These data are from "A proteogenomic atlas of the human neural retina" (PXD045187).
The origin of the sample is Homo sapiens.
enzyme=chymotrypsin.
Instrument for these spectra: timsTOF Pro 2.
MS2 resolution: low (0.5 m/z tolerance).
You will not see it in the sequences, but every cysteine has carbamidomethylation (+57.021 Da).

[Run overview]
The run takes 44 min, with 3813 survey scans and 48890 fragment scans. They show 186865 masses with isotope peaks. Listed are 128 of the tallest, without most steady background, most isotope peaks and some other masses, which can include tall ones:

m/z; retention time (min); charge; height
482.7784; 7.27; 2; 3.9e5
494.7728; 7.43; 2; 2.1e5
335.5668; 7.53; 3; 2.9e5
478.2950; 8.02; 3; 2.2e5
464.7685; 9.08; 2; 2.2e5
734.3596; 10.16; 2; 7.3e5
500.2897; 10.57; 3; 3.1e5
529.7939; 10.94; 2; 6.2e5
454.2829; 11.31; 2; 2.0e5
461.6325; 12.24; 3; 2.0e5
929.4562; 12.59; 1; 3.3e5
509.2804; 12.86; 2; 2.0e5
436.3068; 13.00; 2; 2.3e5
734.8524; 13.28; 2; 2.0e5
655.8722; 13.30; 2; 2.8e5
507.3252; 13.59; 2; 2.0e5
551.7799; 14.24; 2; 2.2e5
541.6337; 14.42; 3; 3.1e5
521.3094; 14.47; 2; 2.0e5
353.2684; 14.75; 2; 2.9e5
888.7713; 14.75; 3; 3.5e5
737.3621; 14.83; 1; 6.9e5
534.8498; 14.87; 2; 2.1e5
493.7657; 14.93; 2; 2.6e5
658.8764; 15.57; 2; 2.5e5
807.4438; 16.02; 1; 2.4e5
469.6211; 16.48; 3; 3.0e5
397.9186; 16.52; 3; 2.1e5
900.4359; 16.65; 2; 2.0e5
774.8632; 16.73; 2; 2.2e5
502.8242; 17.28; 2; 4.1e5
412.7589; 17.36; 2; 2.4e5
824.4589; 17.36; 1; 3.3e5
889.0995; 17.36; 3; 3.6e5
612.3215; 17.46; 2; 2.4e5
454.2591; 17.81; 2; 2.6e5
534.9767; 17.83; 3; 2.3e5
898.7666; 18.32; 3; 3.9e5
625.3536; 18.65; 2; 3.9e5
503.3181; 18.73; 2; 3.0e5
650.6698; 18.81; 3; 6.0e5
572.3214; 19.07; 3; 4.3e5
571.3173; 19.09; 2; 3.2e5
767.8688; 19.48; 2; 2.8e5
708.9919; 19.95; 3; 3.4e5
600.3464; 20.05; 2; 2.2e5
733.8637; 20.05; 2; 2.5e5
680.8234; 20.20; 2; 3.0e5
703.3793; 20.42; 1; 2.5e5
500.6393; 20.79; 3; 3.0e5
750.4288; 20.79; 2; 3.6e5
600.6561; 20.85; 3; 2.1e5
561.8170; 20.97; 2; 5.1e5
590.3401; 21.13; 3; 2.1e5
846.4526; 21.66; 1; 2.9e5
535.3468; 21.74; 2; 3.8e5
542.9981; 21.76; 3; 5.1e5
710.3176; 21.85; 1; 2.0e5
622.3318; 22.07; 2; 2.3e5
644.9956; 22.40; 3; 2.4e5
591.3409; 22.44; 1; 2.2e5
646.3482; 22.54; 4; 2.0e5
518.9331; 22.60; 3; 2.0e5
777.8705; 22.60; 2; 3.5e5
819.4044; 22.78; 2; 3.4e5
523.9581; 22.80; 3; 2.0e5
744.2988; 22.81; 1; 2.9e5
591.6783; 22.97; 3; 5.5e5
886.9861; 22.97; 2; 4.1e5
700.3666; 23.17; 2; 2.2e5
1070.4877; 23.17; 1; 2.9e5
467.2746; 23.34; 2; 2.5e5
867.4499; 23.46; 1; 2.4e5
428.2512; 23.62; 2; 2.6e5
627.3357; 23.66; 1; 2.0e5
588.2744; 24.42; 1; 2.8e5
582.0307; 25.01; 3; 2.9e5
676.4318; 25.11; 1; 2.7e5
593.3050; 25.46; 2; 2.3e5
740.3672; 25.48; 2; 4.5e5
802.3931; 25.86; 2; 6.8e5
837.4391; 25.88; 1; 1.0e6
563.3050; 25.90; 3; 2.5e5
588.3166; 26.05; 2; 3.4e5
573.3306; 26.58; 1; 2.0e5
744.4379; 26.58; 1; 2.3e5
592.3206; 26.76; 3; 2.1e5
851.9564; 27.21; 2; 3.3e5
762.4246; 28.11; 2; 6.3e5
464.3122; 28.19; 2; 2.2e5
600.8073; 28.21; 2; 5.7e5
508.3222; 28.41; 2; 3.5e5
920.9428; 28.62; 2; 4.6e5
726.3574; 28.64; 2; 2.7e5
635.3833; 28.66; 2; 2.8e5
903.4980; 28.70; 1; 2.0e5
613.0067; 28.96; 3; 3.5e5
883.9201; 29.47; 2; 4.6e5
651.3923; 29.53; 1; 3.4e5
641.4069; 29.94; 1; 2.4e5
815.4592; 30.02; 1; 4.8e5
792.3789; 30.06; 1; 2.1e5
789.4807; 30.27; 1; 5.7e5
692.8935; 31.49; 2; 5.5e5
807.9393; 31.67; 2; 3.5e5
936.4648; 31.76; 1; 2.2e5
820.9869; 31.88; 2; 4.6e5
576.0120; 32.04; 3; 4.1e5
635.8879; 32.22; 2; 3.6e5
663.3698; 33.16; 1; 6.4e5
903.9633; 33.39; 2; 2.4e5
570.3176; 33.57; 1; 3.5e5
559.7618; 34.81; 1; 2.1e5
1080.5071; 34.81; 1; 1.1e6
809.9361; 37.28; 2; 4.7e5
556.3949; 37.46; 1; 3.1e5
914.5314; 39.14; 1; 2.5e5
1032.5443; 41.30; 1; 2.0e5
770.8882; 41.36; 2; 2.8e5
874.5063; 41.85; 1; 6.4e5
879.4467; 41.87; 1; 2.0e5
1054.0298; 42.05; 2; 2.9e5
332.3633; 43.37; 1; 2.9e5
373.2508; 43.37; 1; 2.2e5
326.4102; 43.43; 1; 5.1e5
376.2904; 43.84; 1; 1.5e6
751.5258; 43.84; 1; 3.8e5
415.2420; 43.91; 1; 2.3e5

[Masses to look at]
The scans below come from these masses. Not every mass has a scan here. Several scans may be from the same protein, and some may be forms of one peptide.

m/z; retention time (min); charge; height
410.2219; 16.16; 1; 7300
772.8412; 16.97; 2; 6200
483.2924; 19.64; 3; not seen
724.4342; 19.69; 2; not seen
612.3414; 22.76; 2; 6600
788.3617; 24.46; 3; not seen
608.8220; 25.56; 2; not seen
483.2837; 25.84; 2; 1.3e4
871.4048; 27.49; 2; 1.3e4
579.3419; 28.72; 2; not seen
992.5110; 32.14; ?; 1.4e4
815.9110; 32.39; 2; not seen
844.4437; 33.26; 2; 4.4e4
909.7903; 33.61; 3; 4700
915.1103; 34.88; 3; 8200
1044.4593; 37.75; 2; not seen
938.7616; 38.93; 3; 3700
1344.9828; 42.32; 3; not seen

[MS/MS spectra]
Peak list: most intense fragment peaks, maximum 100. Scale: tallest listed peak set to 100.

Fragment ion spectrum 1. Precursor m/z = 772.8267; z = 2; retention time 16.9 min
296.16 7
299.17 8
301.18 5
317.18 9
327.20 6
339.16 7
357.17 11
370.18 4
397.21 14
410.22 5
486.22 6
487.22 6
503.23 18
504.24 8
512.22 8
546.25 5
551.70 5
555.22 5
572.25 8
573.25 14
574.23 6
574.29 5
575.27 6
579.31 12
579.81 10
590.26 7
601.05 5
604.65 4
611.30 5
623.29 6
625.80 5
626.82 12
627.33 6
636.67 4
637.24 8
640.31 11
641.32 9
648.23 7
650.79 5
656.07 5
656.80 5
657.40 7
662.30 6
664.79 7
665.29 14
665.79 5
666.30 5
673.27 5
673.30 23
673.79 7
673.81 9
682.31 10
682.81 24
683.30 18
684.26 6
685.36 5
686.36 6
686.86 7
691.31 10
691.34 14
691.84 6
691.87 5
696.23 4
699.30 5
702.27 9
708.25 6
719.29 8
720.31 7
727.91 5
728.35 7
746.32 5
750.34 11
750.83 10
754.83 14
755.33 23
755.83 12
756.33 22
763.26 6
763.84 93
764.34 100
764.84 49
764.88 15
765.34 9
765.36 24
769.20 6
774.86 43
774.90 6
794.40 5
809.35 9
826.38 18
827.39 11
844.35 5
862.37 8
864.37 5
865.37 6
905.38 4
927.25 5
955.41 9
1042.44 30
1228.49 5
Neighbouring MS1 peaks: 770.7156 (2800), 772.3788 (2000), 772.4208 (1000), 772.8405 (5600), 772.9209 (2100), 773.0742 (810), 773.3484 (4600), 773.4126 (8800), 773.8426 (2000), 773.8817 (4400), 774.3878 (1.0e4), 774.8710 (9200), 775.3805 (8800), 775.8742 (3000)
Explained peaks: 296.16 y2 +NY, 397.21 y3 +T, 512.22 y4 +D, 640.31 y5 +K, 826.38 y6 +W, 955.41 y7 +E, 1042.44 y8 +S, 1228.49 y10 +GE, 665.29 y11++ +T, 317.18 b3 +QST, 503.23 b5 +GE, 590.26 b6 +S, 719.29 b7 +E, 905.38 b8 +W, 682.31 b12++, 623.29 y5-NH3, 809.35 y6-NH3, 299.17 b3-H2O, 357.17 b4-NH3, 486.22 b5-NH3, 572.25 b6-H2O, 573.25 b6-NH3, 702.27 b7-NH3, 691.34 a7, 763.84 prec-H2O++, 574.23 b6-NH3 isotope, 827.39 y6 isotope
Leading candidate: QSTGESEWKDTNY (99%)
From: Complement component 1 Q subcomponent-binding protein, mitochondrial (C1QBP, Q07021)

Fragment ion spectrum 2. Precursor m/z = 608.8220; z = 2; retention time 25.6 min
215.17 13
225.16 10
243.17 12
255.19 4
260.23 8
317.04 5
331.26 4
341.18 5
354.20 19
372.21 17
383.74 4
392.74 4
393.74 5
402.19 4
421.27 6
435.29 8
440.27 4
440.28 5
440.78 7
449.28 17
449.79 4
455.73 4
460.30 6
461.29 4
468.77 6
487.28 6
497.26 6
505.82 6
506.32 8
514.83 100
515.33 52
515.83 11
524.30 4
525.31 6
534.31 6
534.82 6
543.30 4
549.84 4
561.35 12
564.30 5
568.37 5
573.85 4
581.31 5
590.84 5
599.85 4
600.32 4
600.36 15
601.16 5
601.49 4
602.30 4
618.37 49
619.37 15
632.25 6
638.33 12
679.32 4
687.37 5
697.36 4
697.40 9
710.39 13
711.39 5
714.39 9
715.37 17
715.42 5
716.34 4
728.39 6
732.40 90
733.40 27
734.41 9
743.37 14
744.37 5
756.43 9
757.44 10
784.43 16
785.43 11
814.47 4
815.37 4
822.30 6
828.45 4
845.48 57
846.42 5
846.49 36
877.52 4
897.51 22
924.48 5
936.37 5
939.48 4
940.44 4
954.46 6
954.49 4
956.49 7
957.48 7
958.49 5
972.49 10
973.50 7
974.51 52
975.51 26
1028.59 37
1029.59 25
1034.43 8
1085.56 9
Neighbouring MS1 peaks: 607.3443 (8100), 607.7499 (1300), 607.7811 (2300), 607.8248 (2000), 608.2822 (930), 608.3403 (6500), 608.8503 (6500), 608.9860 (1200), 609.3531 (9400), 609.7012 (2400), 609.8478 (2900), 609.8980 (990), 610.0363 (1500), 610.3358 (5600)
Explained peaks: 260.23 y2 +KL, 331.26 y3 +A, 460.30 y4 +E, 561.35 y5 +T, 618.37 y6 +G, 732.40 y7 +N, 845.48 y8 +L, 974.51 y9 +E, 243.17 b2 +EL, 372.21 b3 +E, 757.44 b7, 1085.56 b10 +EAK, 714.39 y7-H2O, 715.37 y7-NH3, 828.45 y8-NH3, 956.49 y9-H2O, 225.16 b2-H2O, 354.20 b3-H2O, 581.31 b5-H2O, 638.33 b6-H2O, 939.48 b9-H2O, 940.44 b9-NH3, 215.17 a2, 619.37 y6 isotope, 733.40 y7 isotope, 846.42 y8 isotope, 975.51 y9 isotope
Leading candidate: ELELNGTEAKL (99%)
From: Complement component 1 Q subcomponent-binding protein, mitochondrial (C1QBP, Q07021)

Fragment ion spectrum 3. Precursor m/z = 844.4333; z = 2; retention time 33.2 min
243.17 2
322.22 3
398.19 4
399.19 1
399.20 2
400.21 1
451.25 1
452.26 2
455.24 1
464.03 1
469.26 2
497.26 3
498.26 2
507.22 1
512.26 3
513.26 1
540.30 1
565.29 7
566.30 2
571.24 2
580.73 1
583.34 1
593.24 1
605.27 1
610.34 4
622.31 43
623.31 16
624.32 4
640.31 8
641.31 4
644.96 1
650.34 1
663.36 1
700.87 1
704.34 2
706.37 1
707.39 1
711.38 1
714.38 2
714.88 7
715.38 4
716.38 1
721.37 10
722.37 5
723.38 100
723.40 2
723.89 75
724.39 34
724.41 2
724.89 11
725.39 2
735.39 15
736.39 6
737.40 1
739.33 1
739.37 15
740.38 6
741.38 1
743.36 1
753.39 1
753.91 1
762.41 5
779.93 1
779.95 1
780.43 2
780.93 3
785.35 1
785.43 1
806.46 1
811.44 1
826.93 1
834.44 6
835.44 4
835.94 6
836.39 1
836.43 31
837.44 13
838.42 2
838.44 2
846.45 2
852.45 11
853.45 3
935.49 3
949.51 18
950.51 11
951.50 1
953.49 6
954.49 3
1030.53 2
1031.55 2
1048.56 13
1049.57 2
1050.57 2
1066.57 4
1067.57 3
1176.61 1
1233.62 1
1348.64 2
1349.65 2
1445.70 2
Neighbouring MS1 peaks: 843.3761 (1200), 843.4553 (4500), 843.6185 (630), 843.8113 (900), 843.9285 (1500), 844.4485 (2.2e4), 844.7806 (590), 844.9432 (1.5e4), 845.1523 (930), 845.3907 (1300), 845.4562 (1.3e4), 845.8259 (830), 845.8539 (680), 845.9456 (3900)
Explained peaks: 565.29 y4, 622.31 y5 +G, 735.39 y6 +I, 836.43 y7 +T, 949.51 y8 +I, 1048.56 y9 +V, 1445.70 y13, 723.38 y13++, 512.26 b5, 640.31 b6 +Q, 739.37 b7 +V, 852.45 b8 +I, 953.49 b9 +T, 1066.57 b10 +I, 721.37 b7-H2O, 834.44 b8-H2O, 935.49 b9-H2O, 513.26 b5 isotope, 566.30 y4 isotope, 641.31 b6 isotope, 736.39 y6 isotope, 740.38 b7 isotope, 837.44 y7 isotope, 853.45 b8 isotope, 950.51 y8 isotope, 954.49 b9 isotope
Leading candidate: ELPDGQVITIGNERF (99%)
From: Actin, cytoplasmic 1 (ACTB, P60709) (or a close relative)

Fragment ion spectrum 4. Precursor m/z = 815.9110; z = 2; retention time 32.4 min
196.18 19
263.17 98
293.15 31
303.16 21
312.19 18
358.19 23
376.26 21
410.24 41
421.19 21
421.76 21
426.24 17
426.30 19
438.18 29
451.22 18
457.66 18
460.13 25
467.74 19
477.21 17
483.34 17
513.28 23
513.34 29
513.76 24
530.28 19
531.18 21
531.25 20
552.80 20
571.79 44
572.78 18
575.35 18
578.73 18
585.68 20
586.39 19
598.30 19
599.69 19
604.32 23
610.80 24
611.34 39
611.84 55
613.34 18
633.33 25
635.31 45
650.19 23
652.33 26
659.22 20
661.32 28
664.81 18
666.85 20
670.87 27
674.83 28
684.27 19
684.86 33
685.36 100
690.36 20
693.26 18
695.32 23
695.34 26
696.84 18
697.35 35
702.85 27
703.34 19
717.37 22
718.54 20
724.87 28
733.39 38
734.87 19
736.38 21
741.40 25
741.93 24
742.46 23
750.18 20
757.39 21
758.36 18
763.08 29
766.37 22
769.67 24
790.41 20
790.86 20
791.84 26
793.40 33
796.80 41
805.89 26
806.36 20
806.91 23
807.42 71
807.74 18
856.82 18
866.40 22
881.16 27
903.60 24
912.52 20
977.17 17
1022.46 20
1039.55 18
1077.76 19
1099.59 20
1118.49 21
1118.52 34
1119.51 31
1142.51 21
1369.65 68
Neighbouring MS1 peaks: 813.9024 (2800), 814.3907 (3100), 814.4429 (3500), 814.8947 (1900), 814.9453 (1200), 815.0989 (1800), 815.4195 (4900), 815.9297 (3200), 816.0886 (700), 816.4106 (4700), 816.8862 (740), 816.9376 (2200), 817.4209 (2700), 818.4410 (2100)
Explained peaks: 263.17 y2 +PF, 410.24 y3 +F, 1118.52 y9, 702.85 y12++ +QAS, 426.30 b4, 513.34 b5 +S, 611.34 b11++, 684.86 b12++ +F, 635.31 y5-H2O, 733.39 b13++ or y6-NH3
Leading candidate: LIQASPRDPENFPF (65%); or anything else (35%)
From: Ras-related protein Rab-7a (RAB7A, P51149), if the peptide is right

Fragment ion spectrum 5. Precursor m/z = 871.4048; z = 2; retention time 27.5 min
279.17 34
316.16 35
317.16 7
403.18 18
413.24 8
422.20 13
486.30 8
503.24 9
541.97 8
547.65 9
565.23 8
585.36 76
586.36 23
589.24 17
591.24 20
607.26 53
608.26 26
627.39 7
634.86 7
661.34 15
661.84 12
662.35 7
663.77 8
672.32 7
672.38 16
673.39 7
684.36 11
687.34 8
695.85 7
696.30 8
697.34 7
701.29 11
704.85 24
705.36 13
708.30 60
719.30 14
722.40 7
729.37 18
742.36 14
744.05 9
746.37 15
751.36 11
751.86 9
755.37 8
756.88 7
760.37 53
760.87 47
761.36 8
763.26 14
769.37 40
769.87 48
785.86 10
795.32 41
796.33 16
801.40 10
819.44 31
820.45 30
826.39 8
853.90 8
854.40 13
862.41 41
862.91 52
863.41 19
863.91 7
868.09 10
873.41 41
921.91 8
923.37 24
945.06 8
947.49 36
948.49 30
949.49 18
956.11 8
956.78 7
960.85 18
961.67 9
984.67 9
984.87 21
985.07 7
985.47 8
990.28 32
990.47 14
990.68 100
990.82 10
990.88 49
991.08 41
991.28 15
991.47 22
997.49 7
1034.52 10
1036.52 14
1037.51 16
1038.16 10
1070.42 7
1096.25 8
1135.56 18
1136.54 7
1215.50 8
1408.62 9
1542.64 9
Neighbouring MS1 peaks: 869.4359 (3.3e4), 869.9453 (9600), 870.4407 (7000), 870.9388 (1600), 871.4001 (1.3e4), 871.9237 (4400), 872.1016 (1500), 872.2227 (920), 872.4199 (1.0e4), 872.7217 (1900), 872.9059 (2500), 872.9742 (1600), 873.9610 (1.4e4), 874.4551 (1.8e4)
Explained peaks: 607.26 y5, 708.30 y6 +T, 795.32 y7 +S, 923.37 y8 +Q, 1070.42 y9 +F, 486.30 b4, 585.36 b5 +V, 672.38 b6 +S, 819.44 b7 +F, 947.49 b8 +Q, 1034.52 b9 +S, 1135.56 b10 +T, 661.34 b12++ +GE, 1408.62 b13 +S, 704.85 b13++, 769.37 b14++ +E, 316.16 y2-H2O, 403.18 y3-H2O, 589.24 y5-H2O, 801.40 b7-H2O, 862.41 prec-H2O++, 586.36 b5 isotope, 608.26 y5 isotope, 673.39 b6 isotope, 796.33 y7 isotope, 1136.54 b10 isotope
Leading candidate: SIREVSFQSTGESEW (99%)
From: Complement component 1 Q subcomponent-binding protein, mitochondrial (C1QBP, Q07021)

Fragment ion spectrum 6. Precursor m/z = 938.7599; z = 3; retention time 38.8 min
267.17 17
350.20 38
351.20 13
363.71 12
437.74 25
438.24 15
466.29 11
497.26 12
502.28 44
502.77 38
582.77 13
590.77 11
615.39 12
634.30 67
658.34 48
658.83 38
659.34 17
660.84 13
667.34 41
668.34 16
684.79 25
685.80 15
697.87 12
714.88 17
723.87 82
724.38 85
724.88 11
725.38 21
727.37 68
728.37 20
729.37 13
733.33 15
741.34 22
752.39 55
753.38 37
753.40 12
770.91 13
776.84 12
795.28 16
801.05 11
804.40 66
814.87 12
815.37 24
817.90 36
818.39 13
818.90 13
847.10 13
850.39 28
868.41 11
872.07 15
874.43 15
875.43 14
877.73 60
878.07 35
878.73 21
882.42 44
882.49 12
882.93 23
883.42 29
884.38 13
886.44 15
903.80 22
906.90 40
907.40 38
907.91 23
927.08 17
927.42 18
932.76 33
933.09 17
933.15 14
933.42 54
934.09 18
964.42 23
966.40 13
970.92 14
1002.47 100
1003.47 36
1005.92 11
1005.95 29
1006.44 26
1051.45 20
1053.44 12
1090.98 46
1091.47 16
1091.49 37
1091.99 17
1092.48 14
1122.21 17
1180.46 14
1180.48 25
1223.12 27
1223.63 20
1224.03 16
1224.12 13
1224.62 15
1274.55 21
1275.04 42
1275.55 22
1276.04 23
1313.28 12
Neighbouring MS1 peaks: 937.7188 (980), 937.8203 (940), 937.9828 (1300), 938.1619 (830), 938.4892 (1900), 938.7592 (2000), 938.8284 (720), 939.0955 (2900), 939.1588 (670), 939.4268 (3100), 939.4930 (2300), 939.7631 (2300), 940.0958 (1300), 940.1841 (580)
Explained peaks: 267.17 y2 +TF, 497.26 y4 +ET, 634.30 y5 +H, 804.40 y7 +GI, 964.42 y8 +C, 1051.45 y9 +S, 1180.48 y10 +E, 684.79 y12++ +GM, 741.34 y13++ +L, 814.87 y14++ +F, 906.90 y16++ +PS, 970.92 y17++ +Q, 727.37 b6, 874.43 b7 +F, 437.74 b7++, 1002.47 b8 +Q, 667.34 b11++ +PSF, 723.87 b12++ +L, 752.39 b13++ +G, 817.90 b14++ +M, 882.42 b15++ +E, 1005.95 b17++ +SC, 1090.98 b19++ +GI, 1275.04 b22++ +HET, 932.76 prec-H2O+++, 728.37 b6 isotope, 1003.47 b8 isotope
Leading candidate: RCPEALFQPSFLGMESCGIHETTF (99%)
From: Actin, cytoplasmic 1 (ACTB, P60709) (or a close relative)

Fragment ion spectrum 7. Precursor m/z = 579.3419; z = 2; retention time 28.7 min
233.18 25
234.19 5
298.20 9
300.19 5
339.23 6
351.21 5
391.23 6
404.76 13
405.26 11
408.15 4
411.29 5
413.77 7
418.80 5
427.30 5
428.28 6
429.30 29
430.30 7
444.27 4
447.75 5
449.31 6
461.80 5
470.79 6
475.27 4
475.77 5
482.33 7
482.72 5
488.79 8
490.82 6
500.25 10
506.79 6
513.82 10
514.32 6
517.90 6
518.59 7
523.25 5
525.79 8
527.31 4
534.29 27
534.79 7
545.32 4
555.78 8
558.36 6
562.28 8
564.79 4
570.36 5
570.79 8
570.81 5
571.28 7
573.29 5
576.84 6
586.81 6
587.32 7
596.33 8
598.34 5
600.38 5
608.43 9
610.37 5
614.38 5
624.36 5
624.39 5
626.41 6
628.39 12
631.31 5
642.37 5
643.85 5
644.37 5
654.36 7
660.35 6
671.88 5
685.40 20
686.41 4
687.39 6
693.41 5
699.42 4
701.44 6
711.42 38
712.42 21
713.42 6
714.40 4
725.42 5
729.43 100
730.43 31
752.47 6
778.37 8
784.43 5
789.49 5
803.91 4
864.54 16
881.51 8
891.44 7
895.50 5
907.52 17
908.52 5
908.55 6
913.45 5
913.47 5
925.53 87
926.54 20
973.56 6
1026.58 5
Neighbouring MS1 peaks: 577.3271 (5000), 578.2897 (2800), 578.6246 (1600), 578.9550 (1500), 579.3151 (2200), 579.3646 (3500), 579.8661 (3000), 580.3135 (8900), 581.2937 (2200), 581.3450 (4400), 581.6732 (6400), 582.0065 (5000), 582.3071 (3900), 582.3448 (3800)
Explained peaks: 233.18 y2 +TL, 429.30 y4 +PV, 730.43 y7 +SLT, 973.56 y9 +DK, 300.19 b3 +AID, 428.28 b4 +K, 628.39 b6 +SL, 729.43 b7 +T, 925.53 b9 +PV, 1026.58 b10 +T, 513.82 b10++, 610.37 b6-H2O, 711.42 b7-H2O, 907.52 b9-H2O, 430.30 y4 isotope, 926.54 b9 isotope
Leading candidate: AIDKSLTPVTL (99%)
From: DNA fragmentation factor subunit alpha (DFFA, O00273)

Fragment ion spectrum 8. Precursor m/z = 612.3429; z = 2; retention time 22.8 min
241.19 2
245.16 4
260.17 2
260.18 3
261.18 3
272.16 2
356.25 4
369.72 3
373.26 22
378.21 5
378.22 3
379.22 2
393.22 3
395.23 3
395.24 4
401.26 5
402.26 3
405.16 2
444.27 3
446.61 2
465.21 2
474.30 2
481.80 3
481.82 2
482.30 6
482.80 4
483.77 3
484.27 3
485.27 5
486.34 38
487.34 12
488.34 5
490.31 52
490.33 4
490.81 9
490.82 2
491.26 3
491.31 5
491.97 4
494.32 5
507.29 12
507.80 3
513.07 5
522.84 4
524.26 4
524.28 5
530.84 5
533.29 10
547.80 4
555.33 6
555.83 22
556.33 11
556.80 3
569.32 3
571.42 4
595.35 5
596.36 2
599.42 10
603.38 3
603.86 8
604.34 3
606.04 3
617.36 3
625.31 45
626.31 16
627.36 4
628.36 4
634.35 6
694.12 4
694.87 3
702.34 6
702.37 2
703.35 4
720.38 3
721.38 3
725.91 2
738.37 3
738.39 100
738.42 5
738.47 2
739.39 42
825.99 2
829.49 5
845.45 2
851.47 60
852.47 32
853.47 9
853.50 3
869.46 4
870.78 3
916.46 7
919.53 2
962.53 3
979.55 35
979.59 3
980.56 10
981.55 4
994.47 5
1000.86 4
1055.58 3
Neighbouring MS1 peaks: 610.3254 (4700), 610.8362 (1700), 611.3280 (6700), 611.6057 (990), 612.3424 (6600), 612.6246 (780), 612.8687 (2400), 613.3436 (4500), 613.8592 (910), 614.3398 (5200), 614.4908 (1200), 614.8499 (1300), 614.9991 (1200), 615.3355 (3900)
Explained peaks: 395.24 y3 +RGY, 524.28 y4 +E, 625.31 y5 +T, 738.39 y6 +L, 851.47 y7 +I, 979.55 y8 +K, 490.31 y8++, 555.83 y9++ +M, 245.16 b2 +LM, 373.26 b3 +K, 486.34 b4 +I, 599.42 b5 +L, 829.49 b7 +TE, 378.21 y3-NH3, 507.29 y4-NH3, 720.38 y6-H2O, 721.38 y6-NH3, 962.53 y8-NH3, 356.25 b3-NH3, 487.34 b4 isotope, 626.31 y5 isotope, 852.47 y7 isotope
Leading candidate: LMKILTERGY (99%)
From: Actin, cytoplasmic 1 (ACTB, P60709) (or a close relative)

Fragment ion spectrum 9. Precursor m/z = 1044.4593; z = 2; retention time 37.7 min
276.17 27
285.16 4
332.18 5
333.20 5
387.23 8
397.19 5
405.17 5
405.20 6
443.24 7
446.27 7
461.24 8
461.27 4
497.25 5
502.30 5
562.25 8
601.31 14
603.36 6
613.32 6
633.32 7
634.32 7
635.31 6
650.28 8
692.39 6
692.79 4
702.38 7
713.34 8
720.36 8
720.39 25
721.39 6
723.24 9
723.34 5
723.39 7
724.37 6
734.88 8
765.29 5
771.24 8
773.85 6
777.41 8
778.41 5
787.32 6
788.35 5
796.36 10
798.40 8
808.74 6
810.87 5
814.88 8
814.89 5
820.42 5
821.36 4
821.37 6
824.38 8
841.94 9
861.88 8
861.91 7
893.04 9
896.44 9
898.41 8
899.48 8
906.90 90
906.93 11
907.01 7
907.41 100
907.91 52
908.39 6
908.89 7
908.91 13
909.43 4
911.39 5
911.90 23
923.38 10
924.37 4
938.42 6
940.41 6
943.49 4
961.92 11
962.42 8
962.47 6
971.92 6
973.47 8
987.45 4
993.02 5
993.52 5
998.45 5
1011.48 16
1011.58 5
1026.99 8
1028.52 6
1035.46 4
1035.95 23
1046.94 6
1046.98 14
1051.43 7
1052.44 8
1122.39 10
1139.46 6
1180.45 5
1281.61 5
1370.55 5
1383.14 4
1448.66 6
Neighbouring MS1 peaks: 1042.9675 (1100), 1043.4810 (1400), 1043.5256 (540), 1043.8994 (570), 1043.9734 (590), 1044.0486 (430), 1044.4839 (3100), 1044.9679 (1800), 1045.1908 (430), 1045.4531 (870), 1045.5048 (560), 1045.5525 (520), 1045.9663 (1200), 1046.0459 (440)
Relative to scan 6, this peptide measures about 726.35 Da lighter. Shared peaks include that scan's y4, y9, y10 and y16++. Shifted by that mass: that scan's b8 to 276.17 (b2 here).
Explained peaks: 497.25 y4, 1051.43 y9, 1180.45 y10 +E, 906.90 y16++, 276.17 b2 +FQ, 720.39 b6, 777.41 b7 +G, 796.36 b14++, 443.24 b4-NH3, 702.38 b6-H2O, 692.39 a6, 961.92 b17++ or y17-H2O++, 721.39 b6 isotope, 778.41 b7 isotope
Leading candidate: FQPSFLGMESCGIHETTF (99%)
From: Actin, cytoplasmic 1 (ACTB, P60709) (or a close relative)

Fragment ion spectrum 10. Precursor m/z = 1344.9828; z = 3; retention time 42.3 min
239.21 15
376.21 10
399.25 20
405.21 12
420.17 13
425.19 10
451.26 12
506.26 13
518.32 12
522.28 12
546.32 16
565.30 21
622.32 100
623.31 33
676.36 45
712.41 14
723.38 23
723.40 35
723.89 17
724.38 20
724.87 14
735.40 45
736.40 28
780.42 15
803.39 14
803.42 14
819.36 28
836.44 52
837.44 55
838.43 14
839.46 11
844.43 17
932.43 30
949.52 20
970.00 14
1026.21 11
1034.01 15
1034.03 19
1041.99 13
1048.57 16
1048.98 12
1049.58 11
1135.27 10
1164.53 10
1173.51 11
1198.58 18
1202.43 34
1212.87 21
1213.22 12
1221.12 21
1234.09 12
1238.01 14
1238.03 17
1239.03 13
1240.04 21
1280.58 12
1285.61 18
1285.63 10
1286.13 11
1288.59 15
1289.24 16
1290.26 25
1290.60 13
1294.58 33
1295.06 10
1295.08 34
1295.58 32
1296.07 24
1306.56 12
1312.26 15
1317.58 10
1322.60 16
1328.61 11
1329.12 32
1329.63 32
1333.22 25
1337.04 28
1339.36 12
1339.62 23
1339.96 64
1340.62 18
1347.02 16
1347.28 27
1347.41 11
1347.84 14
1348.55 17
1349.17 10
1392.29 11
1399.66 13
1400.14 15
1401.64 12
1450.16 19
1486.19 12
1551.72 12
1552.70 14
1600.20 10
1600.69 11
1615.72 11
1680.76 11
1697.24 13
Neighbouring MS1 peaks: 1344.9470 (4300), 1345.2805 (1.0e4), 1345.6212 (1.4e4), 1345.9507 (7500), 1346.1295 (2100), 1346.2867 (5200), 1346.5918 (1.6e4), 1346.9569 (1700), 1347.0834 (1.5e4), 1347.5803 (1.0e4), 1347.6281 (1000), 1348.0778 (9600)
Relative to scan 3, this peptide measures about 2345.07 Da heavier. Shared peaks include scan 3's y4, y5, y6, y7, y8 and y13++.
Explained peaks: 451.26 y3 +ERF, 565.30 y4 +N, 622.32 y5 +G, 735.40 y6 +I, 836.44 y7 +T, 949.52 y8 +I, 1348.55 y12, 723.40 y13++ +P, 1034.03 y18++, 1198.58 y21++ +SLE, 1329.12 y24++ +SSS, 1399.66 y26++ +AA, 1450.16 y27++ +T, 1615.72 y30++ +EMA, 1312.26 y36+++, 399.25 b4, 546.32 b5 +F, 803.39 b7 +EQ, 932.43 b8 +E, 1306.56 b12, 1551.72 b15 +ASS, 1173.51 b22++, 1238.03 b23++ +E, 1295.08 b24++ +L, 819.36 y7-NH3, 1048.57 y9 or b20++, 1285.61 y23++ or b24-H2O++, 1288.59 b12-H2O or y35+++, 1339.36 prec-H2O+++, 623.31 y5 isotope, 1552.70 b15 isotope
Leading candidate: VALDFEQEMATAASSSSLEKSYELPDGQVITIGNERF (99%)
From: Actin, cytoplasmic 1 (ACTB, P60709) (or a close relative)

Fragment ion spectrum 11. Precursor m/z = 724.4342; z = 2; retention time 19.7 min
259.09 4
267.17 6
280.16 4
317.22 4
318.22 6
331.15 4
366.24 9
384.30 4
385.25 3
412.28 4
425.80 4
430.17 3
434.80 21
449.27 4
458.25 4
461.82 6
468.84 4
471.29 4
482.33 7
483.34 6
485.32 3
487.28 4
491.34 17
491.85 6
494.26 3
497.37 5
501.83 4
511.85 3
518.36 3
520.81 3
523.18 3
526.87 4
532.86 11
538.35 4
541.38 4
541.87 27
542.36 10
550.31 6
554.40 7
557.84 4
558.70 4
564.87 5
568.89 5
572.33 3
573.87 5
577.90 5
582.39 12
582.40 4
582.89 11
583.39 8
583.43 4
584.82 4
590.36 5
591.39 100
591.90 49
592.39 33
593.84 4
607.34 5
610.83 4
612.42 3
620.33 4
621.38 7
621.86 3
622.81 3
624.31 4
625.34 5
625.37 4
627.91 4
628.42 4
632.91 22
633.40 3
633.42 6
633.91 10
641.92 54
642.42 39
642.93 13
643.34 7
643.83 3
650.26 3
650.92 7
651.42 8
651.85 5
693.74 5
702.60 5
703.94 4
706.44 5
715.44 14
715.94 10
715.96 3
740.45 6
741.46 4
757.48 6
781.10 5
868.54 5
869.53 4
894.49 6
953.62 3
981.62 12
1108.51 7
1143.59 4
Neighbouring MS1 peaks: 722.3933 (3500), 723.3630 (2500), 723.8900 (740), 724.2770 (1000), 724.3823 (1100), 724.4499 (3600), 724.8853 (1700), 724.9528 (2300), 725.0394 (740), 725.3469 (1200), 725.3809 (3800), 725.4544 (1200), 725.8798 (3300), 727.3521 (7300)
Explained peaks: 267.17 y2 +TF, 894.49 y8, 384.30 b3 +VRK, 554.40 b5 +VA, 740.45 b7 +GE, 868.54 b8 +K, 434.80 b8++, 981.62 b9 +I, 491.34 b9++, 541.87 b10++ +T, 591.39 b11++ +V, 641.92 b12++ +T, 449.27 y4-H2O, 366.24 y3 or b3-H2O, 532.86 y10++ or b10-H2O++, 715.44 prec-H2O++
Leading candidate: VRKVAGEKITVTF (98%)
From: Complement component 1 Q subcomponent-binding protein, mitochondrial (C1QBP, Q07021)

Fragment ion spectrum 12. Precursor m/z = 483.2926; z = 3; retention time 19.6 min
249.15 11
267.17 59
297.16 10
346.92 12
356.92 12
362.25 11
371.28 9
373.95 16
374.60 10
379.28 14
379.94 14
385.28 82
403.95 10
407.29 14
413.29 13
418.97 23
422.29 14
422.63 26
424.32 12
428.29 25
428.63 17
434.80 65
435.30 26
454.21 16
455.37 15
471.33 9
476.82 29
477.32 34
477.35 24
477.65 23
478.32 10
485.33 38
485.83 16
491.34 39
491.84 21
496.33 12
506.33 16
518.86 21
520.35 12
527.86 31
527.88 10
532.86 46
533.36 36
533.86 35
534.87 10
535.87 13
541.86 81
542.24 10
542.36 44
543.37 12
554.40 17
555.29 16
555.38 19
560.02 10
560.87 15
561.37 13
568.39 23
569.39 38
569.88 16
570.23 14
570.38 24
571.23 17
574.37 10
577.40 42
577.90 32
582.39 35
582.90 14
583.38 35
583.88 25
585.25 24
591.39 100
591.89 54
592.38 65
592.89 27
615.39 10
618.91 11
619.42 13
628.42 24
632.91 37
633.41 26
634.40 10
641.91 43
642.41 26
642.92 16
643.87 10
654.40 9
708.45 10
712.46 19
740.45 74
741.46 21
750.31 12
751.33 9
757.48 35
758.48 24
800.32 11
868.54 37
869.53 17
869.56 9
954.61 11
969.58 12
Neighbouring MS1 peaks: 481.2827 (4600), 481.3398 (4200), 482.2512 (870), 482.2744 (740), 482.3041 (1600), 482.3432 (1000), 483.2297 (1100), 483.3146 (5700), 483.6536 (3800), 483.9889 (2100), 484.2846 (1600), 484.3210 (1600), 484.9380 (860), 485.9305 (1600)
Same neutral mass as scan 11, at another charge and at about the same time. Shared peaks include that scan's b7, b8, b8++, b9++, b10++, b11++, b12++ and y2.
Explained peaks: 267.17 y2 +TF, 708.45 y6, 532.86 y10++, 554.40 b5, 740.45 b7 +GE, 868.54 b8 +K, 434.80 b8++, 491.34 b9++ +I, 541.86 b10++ +T, 591.39 b11++ +V, 641.91 b12++ +T, 477.32 prec-H2O+++, 741.46 b7 isotope, 869.53 b8 isotope
Leading candidate: VRKVAGEKITVTF (99%)
From: Complement component 1 Q subcomponent-binding protein, mitochondrial (C1QBP, Q07021)

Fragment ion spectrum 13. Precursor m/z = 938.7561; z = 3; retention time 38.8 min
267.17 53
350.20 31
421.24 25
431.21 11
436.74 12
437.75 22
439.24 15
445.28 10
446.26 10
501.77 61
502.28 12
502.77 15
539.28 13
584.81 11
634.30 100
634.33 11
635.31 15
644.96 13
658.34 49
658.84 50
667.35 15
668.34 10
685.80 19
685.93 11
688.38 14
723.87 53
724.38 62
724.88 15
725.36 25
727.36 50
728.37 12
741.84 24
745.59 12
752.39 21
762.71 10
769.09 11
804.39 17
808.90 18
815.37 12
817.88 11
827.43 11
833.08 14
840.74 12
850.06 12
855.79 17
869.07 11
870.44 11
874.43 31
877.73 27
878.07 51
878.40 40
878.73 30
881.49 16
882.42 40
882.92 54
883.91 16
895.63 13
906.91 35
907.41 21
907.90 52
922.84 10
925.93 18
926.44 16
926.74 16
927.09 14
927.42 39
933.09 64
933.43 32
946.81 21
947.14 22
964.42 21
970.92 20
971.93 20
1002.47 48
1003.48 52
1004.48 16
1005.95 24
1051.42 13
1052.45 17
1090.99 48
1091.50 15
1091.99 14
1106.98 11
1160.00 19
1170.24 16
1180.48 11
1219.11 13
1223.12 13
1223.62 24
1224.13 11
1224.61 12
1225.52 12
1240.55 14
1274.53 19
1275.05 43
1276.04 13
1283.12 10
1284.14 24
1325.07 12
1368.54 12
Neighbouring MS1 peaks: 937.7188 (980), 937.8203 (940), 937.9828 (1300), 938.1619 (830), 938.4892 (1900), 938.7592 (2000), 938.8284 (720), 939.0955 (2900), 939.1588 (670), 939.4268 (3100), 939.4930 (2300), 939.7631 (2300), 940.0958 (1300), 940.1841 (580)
The same precursor as scan 6 and at about the same time. Shared peaks include scan 6's y2, y5, y7, y8, y9, y10, y16++ and y17++.
Explained peaks: 267.17 y2 +TF, 634.30 y5 +HET, 804.39 y7 +GI, 964.42 y8 +C, 1051.42 y9 +S, 1180.48 y10 +E, 1368.54 y12 +GM, 906.91 y16++, 970.92 y17++ +Q, 727.36 b6, 874.43 b7 +F, 437.75 b7++, 1002.47 b8 +Q, 501.77 b8++, 667.35 b11++ +PSF, 723.87 b12++ +L, 752.39 b13++ +G, 817.88 b14++ +M, 882.42 b15++ +E, 925.93 b16++ +S, 1005.95 b17++ +C, 1090.99 b19++ +GI, 1160.00 b20++ +H, 1275.05 b22++ +ET, 1325.07 b23++ +T, 933.09 prec-H2O+++, 728.37 b6 isotope
Leading candidate: RCPEALFQPSFLGMESCGIHETTF (99%)
From: Actin, cytoplasmic 1 (ACTB, P60709) (or a close relative)

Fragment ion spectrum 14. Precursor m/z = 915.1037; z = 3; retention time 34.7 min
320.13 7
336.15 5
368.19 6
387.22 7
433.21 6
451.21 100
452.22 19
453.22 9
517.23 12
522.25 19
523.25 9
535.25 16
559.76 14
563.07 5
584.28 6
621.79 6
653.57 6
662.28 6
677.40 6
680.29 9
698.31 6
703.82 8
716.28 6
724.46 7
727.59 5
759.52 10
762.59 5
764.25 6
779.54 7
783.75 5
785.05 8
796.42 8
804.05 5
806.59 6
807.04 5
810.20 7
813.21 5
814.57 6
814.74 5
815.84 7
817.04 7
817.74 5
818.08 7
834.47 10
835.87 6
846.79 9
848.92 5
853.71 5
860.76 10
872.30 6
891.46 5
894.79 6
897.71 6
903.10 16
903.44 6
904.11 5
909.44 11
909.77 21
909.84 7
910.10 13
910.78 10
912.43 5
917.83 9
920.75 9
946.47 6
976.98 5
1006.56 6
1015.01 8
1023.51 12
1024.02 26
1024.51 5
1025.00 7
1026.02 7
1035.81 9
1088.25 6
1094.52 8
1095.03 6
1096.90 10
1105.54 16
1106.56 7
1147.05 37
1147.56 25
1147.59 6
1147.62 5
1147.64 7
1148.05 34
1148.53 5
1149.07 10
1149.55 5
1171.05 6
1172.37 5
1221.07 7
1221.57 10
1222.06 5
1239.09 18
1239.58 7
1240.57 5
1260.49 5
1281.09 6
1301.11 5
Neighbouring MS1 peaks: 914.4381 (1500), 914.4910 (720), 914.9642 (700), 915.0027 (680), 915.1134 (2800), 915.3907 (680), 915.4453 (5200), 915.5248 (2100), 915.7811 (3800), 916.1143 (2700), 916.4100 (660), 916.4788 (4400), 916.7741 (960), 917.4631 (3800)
Explained peaks: 451.21 y4, 522.25 y5 +A, 946.47 y17++, 1024.02 y19++ +PG, 1105.54 y20++ +Y, 1221.57 y22++ +TM, 535.25 b6, 698.31 b7 +Y, 703.82 b20+++, 1147.05 b22++ +LA, 1239.09 b24++ +PS, 336.15 y3-H2O, 433.21 y4-H2O, 517.23 b6-H2O, 834.47 b9-H2O, 680.29 b7-H2O or b19+++, 909.44 prec-H2O+++, 452.22 y4 isotope, 523.25 y5 isotope
Leading candidate: SGGTTMYPGIADRMQKEITALAPSTM[+15.9949] (99%)
From: Actin, cytoplasmic 1 (ACTB, P60709) (or a close relative)

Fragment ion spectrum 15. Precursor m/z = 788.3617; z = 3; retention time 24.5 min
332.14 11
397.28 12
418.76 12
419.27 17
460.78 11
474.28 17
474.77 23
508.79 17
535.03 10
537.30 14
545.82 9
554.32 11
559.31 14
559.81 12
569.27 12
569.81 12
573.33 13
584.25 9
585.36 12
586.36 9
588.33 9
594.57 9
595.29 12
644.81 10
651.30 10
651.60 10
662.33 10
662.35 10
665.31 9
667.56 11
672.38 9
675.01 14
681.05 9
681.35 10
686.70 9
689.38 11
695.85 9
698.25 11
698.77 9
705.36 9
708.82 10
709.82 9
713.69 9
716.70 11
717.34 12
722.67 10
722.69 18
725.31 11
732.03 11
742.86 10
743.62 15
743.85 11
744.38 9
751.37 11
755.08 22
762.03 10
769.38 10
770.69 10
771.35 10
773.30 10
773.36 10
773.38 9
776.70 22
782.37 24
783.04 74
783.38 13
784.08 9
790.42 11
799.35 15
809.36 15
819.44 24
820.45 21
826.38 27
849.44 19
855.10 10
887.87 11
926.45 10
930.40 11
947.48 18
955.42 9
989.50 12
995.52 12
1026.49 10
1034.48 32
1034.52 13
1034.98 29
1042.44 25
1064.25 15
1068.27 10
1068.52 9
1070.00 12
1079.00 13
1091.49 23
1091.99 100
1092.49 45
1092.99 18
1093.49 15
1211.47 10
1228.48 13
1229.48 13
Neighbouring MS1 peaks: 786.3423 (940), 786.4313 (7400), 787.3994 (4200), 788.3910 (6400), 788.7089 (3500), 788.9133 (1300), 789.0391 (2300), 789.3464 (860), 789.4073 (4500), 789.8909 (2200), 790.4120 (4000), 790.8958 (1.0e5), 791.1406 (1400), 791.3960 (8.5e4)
Relative to scan 5, the neutral mass is about 621.27 Da heavier. Recurring here: that scan's b5, b6, b7, b8 and b14++. Shifted by that mass: scan 5's y5 to 1228.48 (y10 here).
Explained peaks: 826.38 y6, 955.42 y7 +E, 1042.44 y8 +S, 1228.48 y10 +GE, 665.31 y11++ +T, 708.82 y12++ +S, 585.36 b5, 672.38 b6 +S, 819.44 b7 +F, 947.48 b8 +Q, 474.28 b8++, 769.38 b14++, 926.45 b16++ +WK, 1091.99 b19++ +DTN, 809.36 y6-NH3, 1034.48 b9 or b18++, 1229.48 y10 isotope
Leading candidate: SIREVSFQSTGESEWKDTNY (99%)
From: Complement component 1 Q subcomponent-binding protein, mitochondrial (C1QBP, Q07021)

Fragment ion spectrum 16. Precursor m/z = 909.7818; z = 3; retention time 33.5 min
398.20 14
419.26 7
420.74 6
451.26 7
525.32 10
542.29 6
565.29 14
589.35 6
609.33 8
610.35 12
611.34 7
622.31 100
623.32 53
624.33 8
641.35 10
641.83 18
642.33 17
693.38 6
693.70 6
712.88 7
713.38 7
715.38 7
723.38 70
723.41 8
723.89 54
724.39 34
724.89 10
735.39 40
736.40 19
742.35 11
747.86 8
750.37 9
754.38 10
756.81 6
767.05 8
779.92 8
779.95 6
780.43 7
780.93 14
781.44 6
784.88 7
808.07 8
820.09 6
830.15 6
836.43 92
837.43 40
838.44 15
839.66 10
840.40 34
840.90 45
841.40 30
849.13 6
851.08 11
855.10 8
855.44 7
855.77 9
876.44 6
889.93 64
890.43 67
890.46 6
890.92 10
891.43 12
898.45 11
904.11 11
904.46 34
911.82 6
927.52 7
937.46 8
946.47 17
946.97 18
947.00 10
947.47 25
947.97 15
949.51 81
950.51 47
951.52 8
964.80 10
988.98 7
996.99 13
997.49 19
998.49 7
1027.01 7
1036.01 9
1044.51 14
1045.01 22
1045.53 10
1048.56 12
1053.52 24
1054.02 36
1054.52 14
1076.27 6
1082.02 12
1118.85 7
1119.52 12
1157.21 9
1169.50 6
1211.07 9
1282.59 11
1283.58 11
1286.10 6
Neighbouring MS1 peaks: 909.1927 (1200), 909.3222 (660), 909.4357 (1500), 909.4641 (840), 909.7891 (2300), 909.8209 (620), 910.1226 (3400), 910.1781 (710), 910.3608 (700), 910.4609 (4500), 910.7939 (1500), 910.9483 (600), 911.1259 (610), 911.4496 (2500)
Relative to scan 3, the neutral mass is about 1039.47 Da heavier. Shared peaks include scan 3's y4, y5, y6, y7, y8, y9 and y13++.
Explained peaks: 451.26 y3 +ERF, 565.29 y4 +N, 622.31 y5 +G, 735.39 y6 +I, 836.43 y7 +T, 949.51 y8 +I, 1048.56 y9 +V, 723.38 y13++, 779.92 y14++ +L, 1169.50 b11, 1282.59 b12 +L, 641.83 b12++, 747.86 b14++ +PD, 840.40 b16++ +GQ, 889.93 b17++ +V, 946.47 b18++ +I, 997.49 b19++ +T, 1054.02 b20++ +I, 1082.02 b21++ +G, 904.11 prec-H2O+++, 623.32 y5 isotope, 736.40 y6 isotope, 837.43 y7 isotope, 950.51 y8 isotope, 1283.58 b12 isotope
Leading candidate: ASSSSLEKSYELPDGQVITIGNERF (90%)
From: Actin, cytoplasmic 1 (ACTB, P60709) (or a close relative)

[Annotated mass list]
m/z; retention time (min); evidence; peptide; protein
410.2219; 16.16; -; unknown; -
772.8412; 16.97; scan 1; QSTGESEWKDTNY; C1QBP
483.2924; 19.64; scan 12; VRKVAGEKITVTF; C1QBP
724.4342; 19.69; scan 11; VRKVAGEKITVTF; C1QBP
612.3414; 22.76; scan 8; LMKILTERGY; ACTB (or a close relative)
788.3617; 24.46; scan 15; SIREVSFQSTGESEWKDTNY; C1QBP
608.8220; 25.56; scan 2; ELELNGTEAKL; C1QBP
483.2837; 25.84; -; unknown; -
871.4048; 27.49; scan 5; SIREVSFQSTGESEW; C1QBP
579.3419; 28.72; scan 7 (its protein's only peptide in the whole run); AIDKSLTPVTL; DFFA (rests on one peptide)
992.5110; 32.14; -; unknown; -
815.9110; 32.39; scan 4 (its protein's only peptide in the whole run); LIQASPRDPENFPF (uncertain); RAB7A, if the peptide is right (rests on one peptide)
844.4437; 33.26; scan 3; ELPDGQVITIGNERF; ACTB (or a close relative)
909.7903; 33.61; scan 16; ASSSSLEKSYELPDGQVITIGNERF; ACTB (or a close relative)
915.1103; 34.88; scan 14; SGGTTMYPGIADRMQKEITALAPSTM[+15.9949]; ACTB (or a close relative)
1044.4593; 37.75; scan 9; FQPSFLGMESCGIHETTF; ACTB (or a close relative)
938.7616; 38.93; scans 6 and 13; RCPEALFQPSFLGMESCGIHETTF; ACTB (or a close relative)
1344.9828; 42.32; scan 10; VALDFEQEMATAASSSSLEKSYELPDGQVITIGNERF; ACTB (or a close relative)

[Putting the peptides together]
- Scans 1, 2, 5, 11, 12 and 15: 5 peptides of Complement component 1 Q subcomponent-binding protein, mitochondrial (C1QBP, Q07021). These scans cover residues 110-133 and 205-224 of its 282 residues.
- Scans 3, 6, 8, 9, 10, 13, 14 and 16: 7 peptides of Actin, cytoplasmic 1 (ACTB, P60709). These scans cover residues 189-198, 219-279 and 300-325 of its 375 residues. Each could also come from a close relative.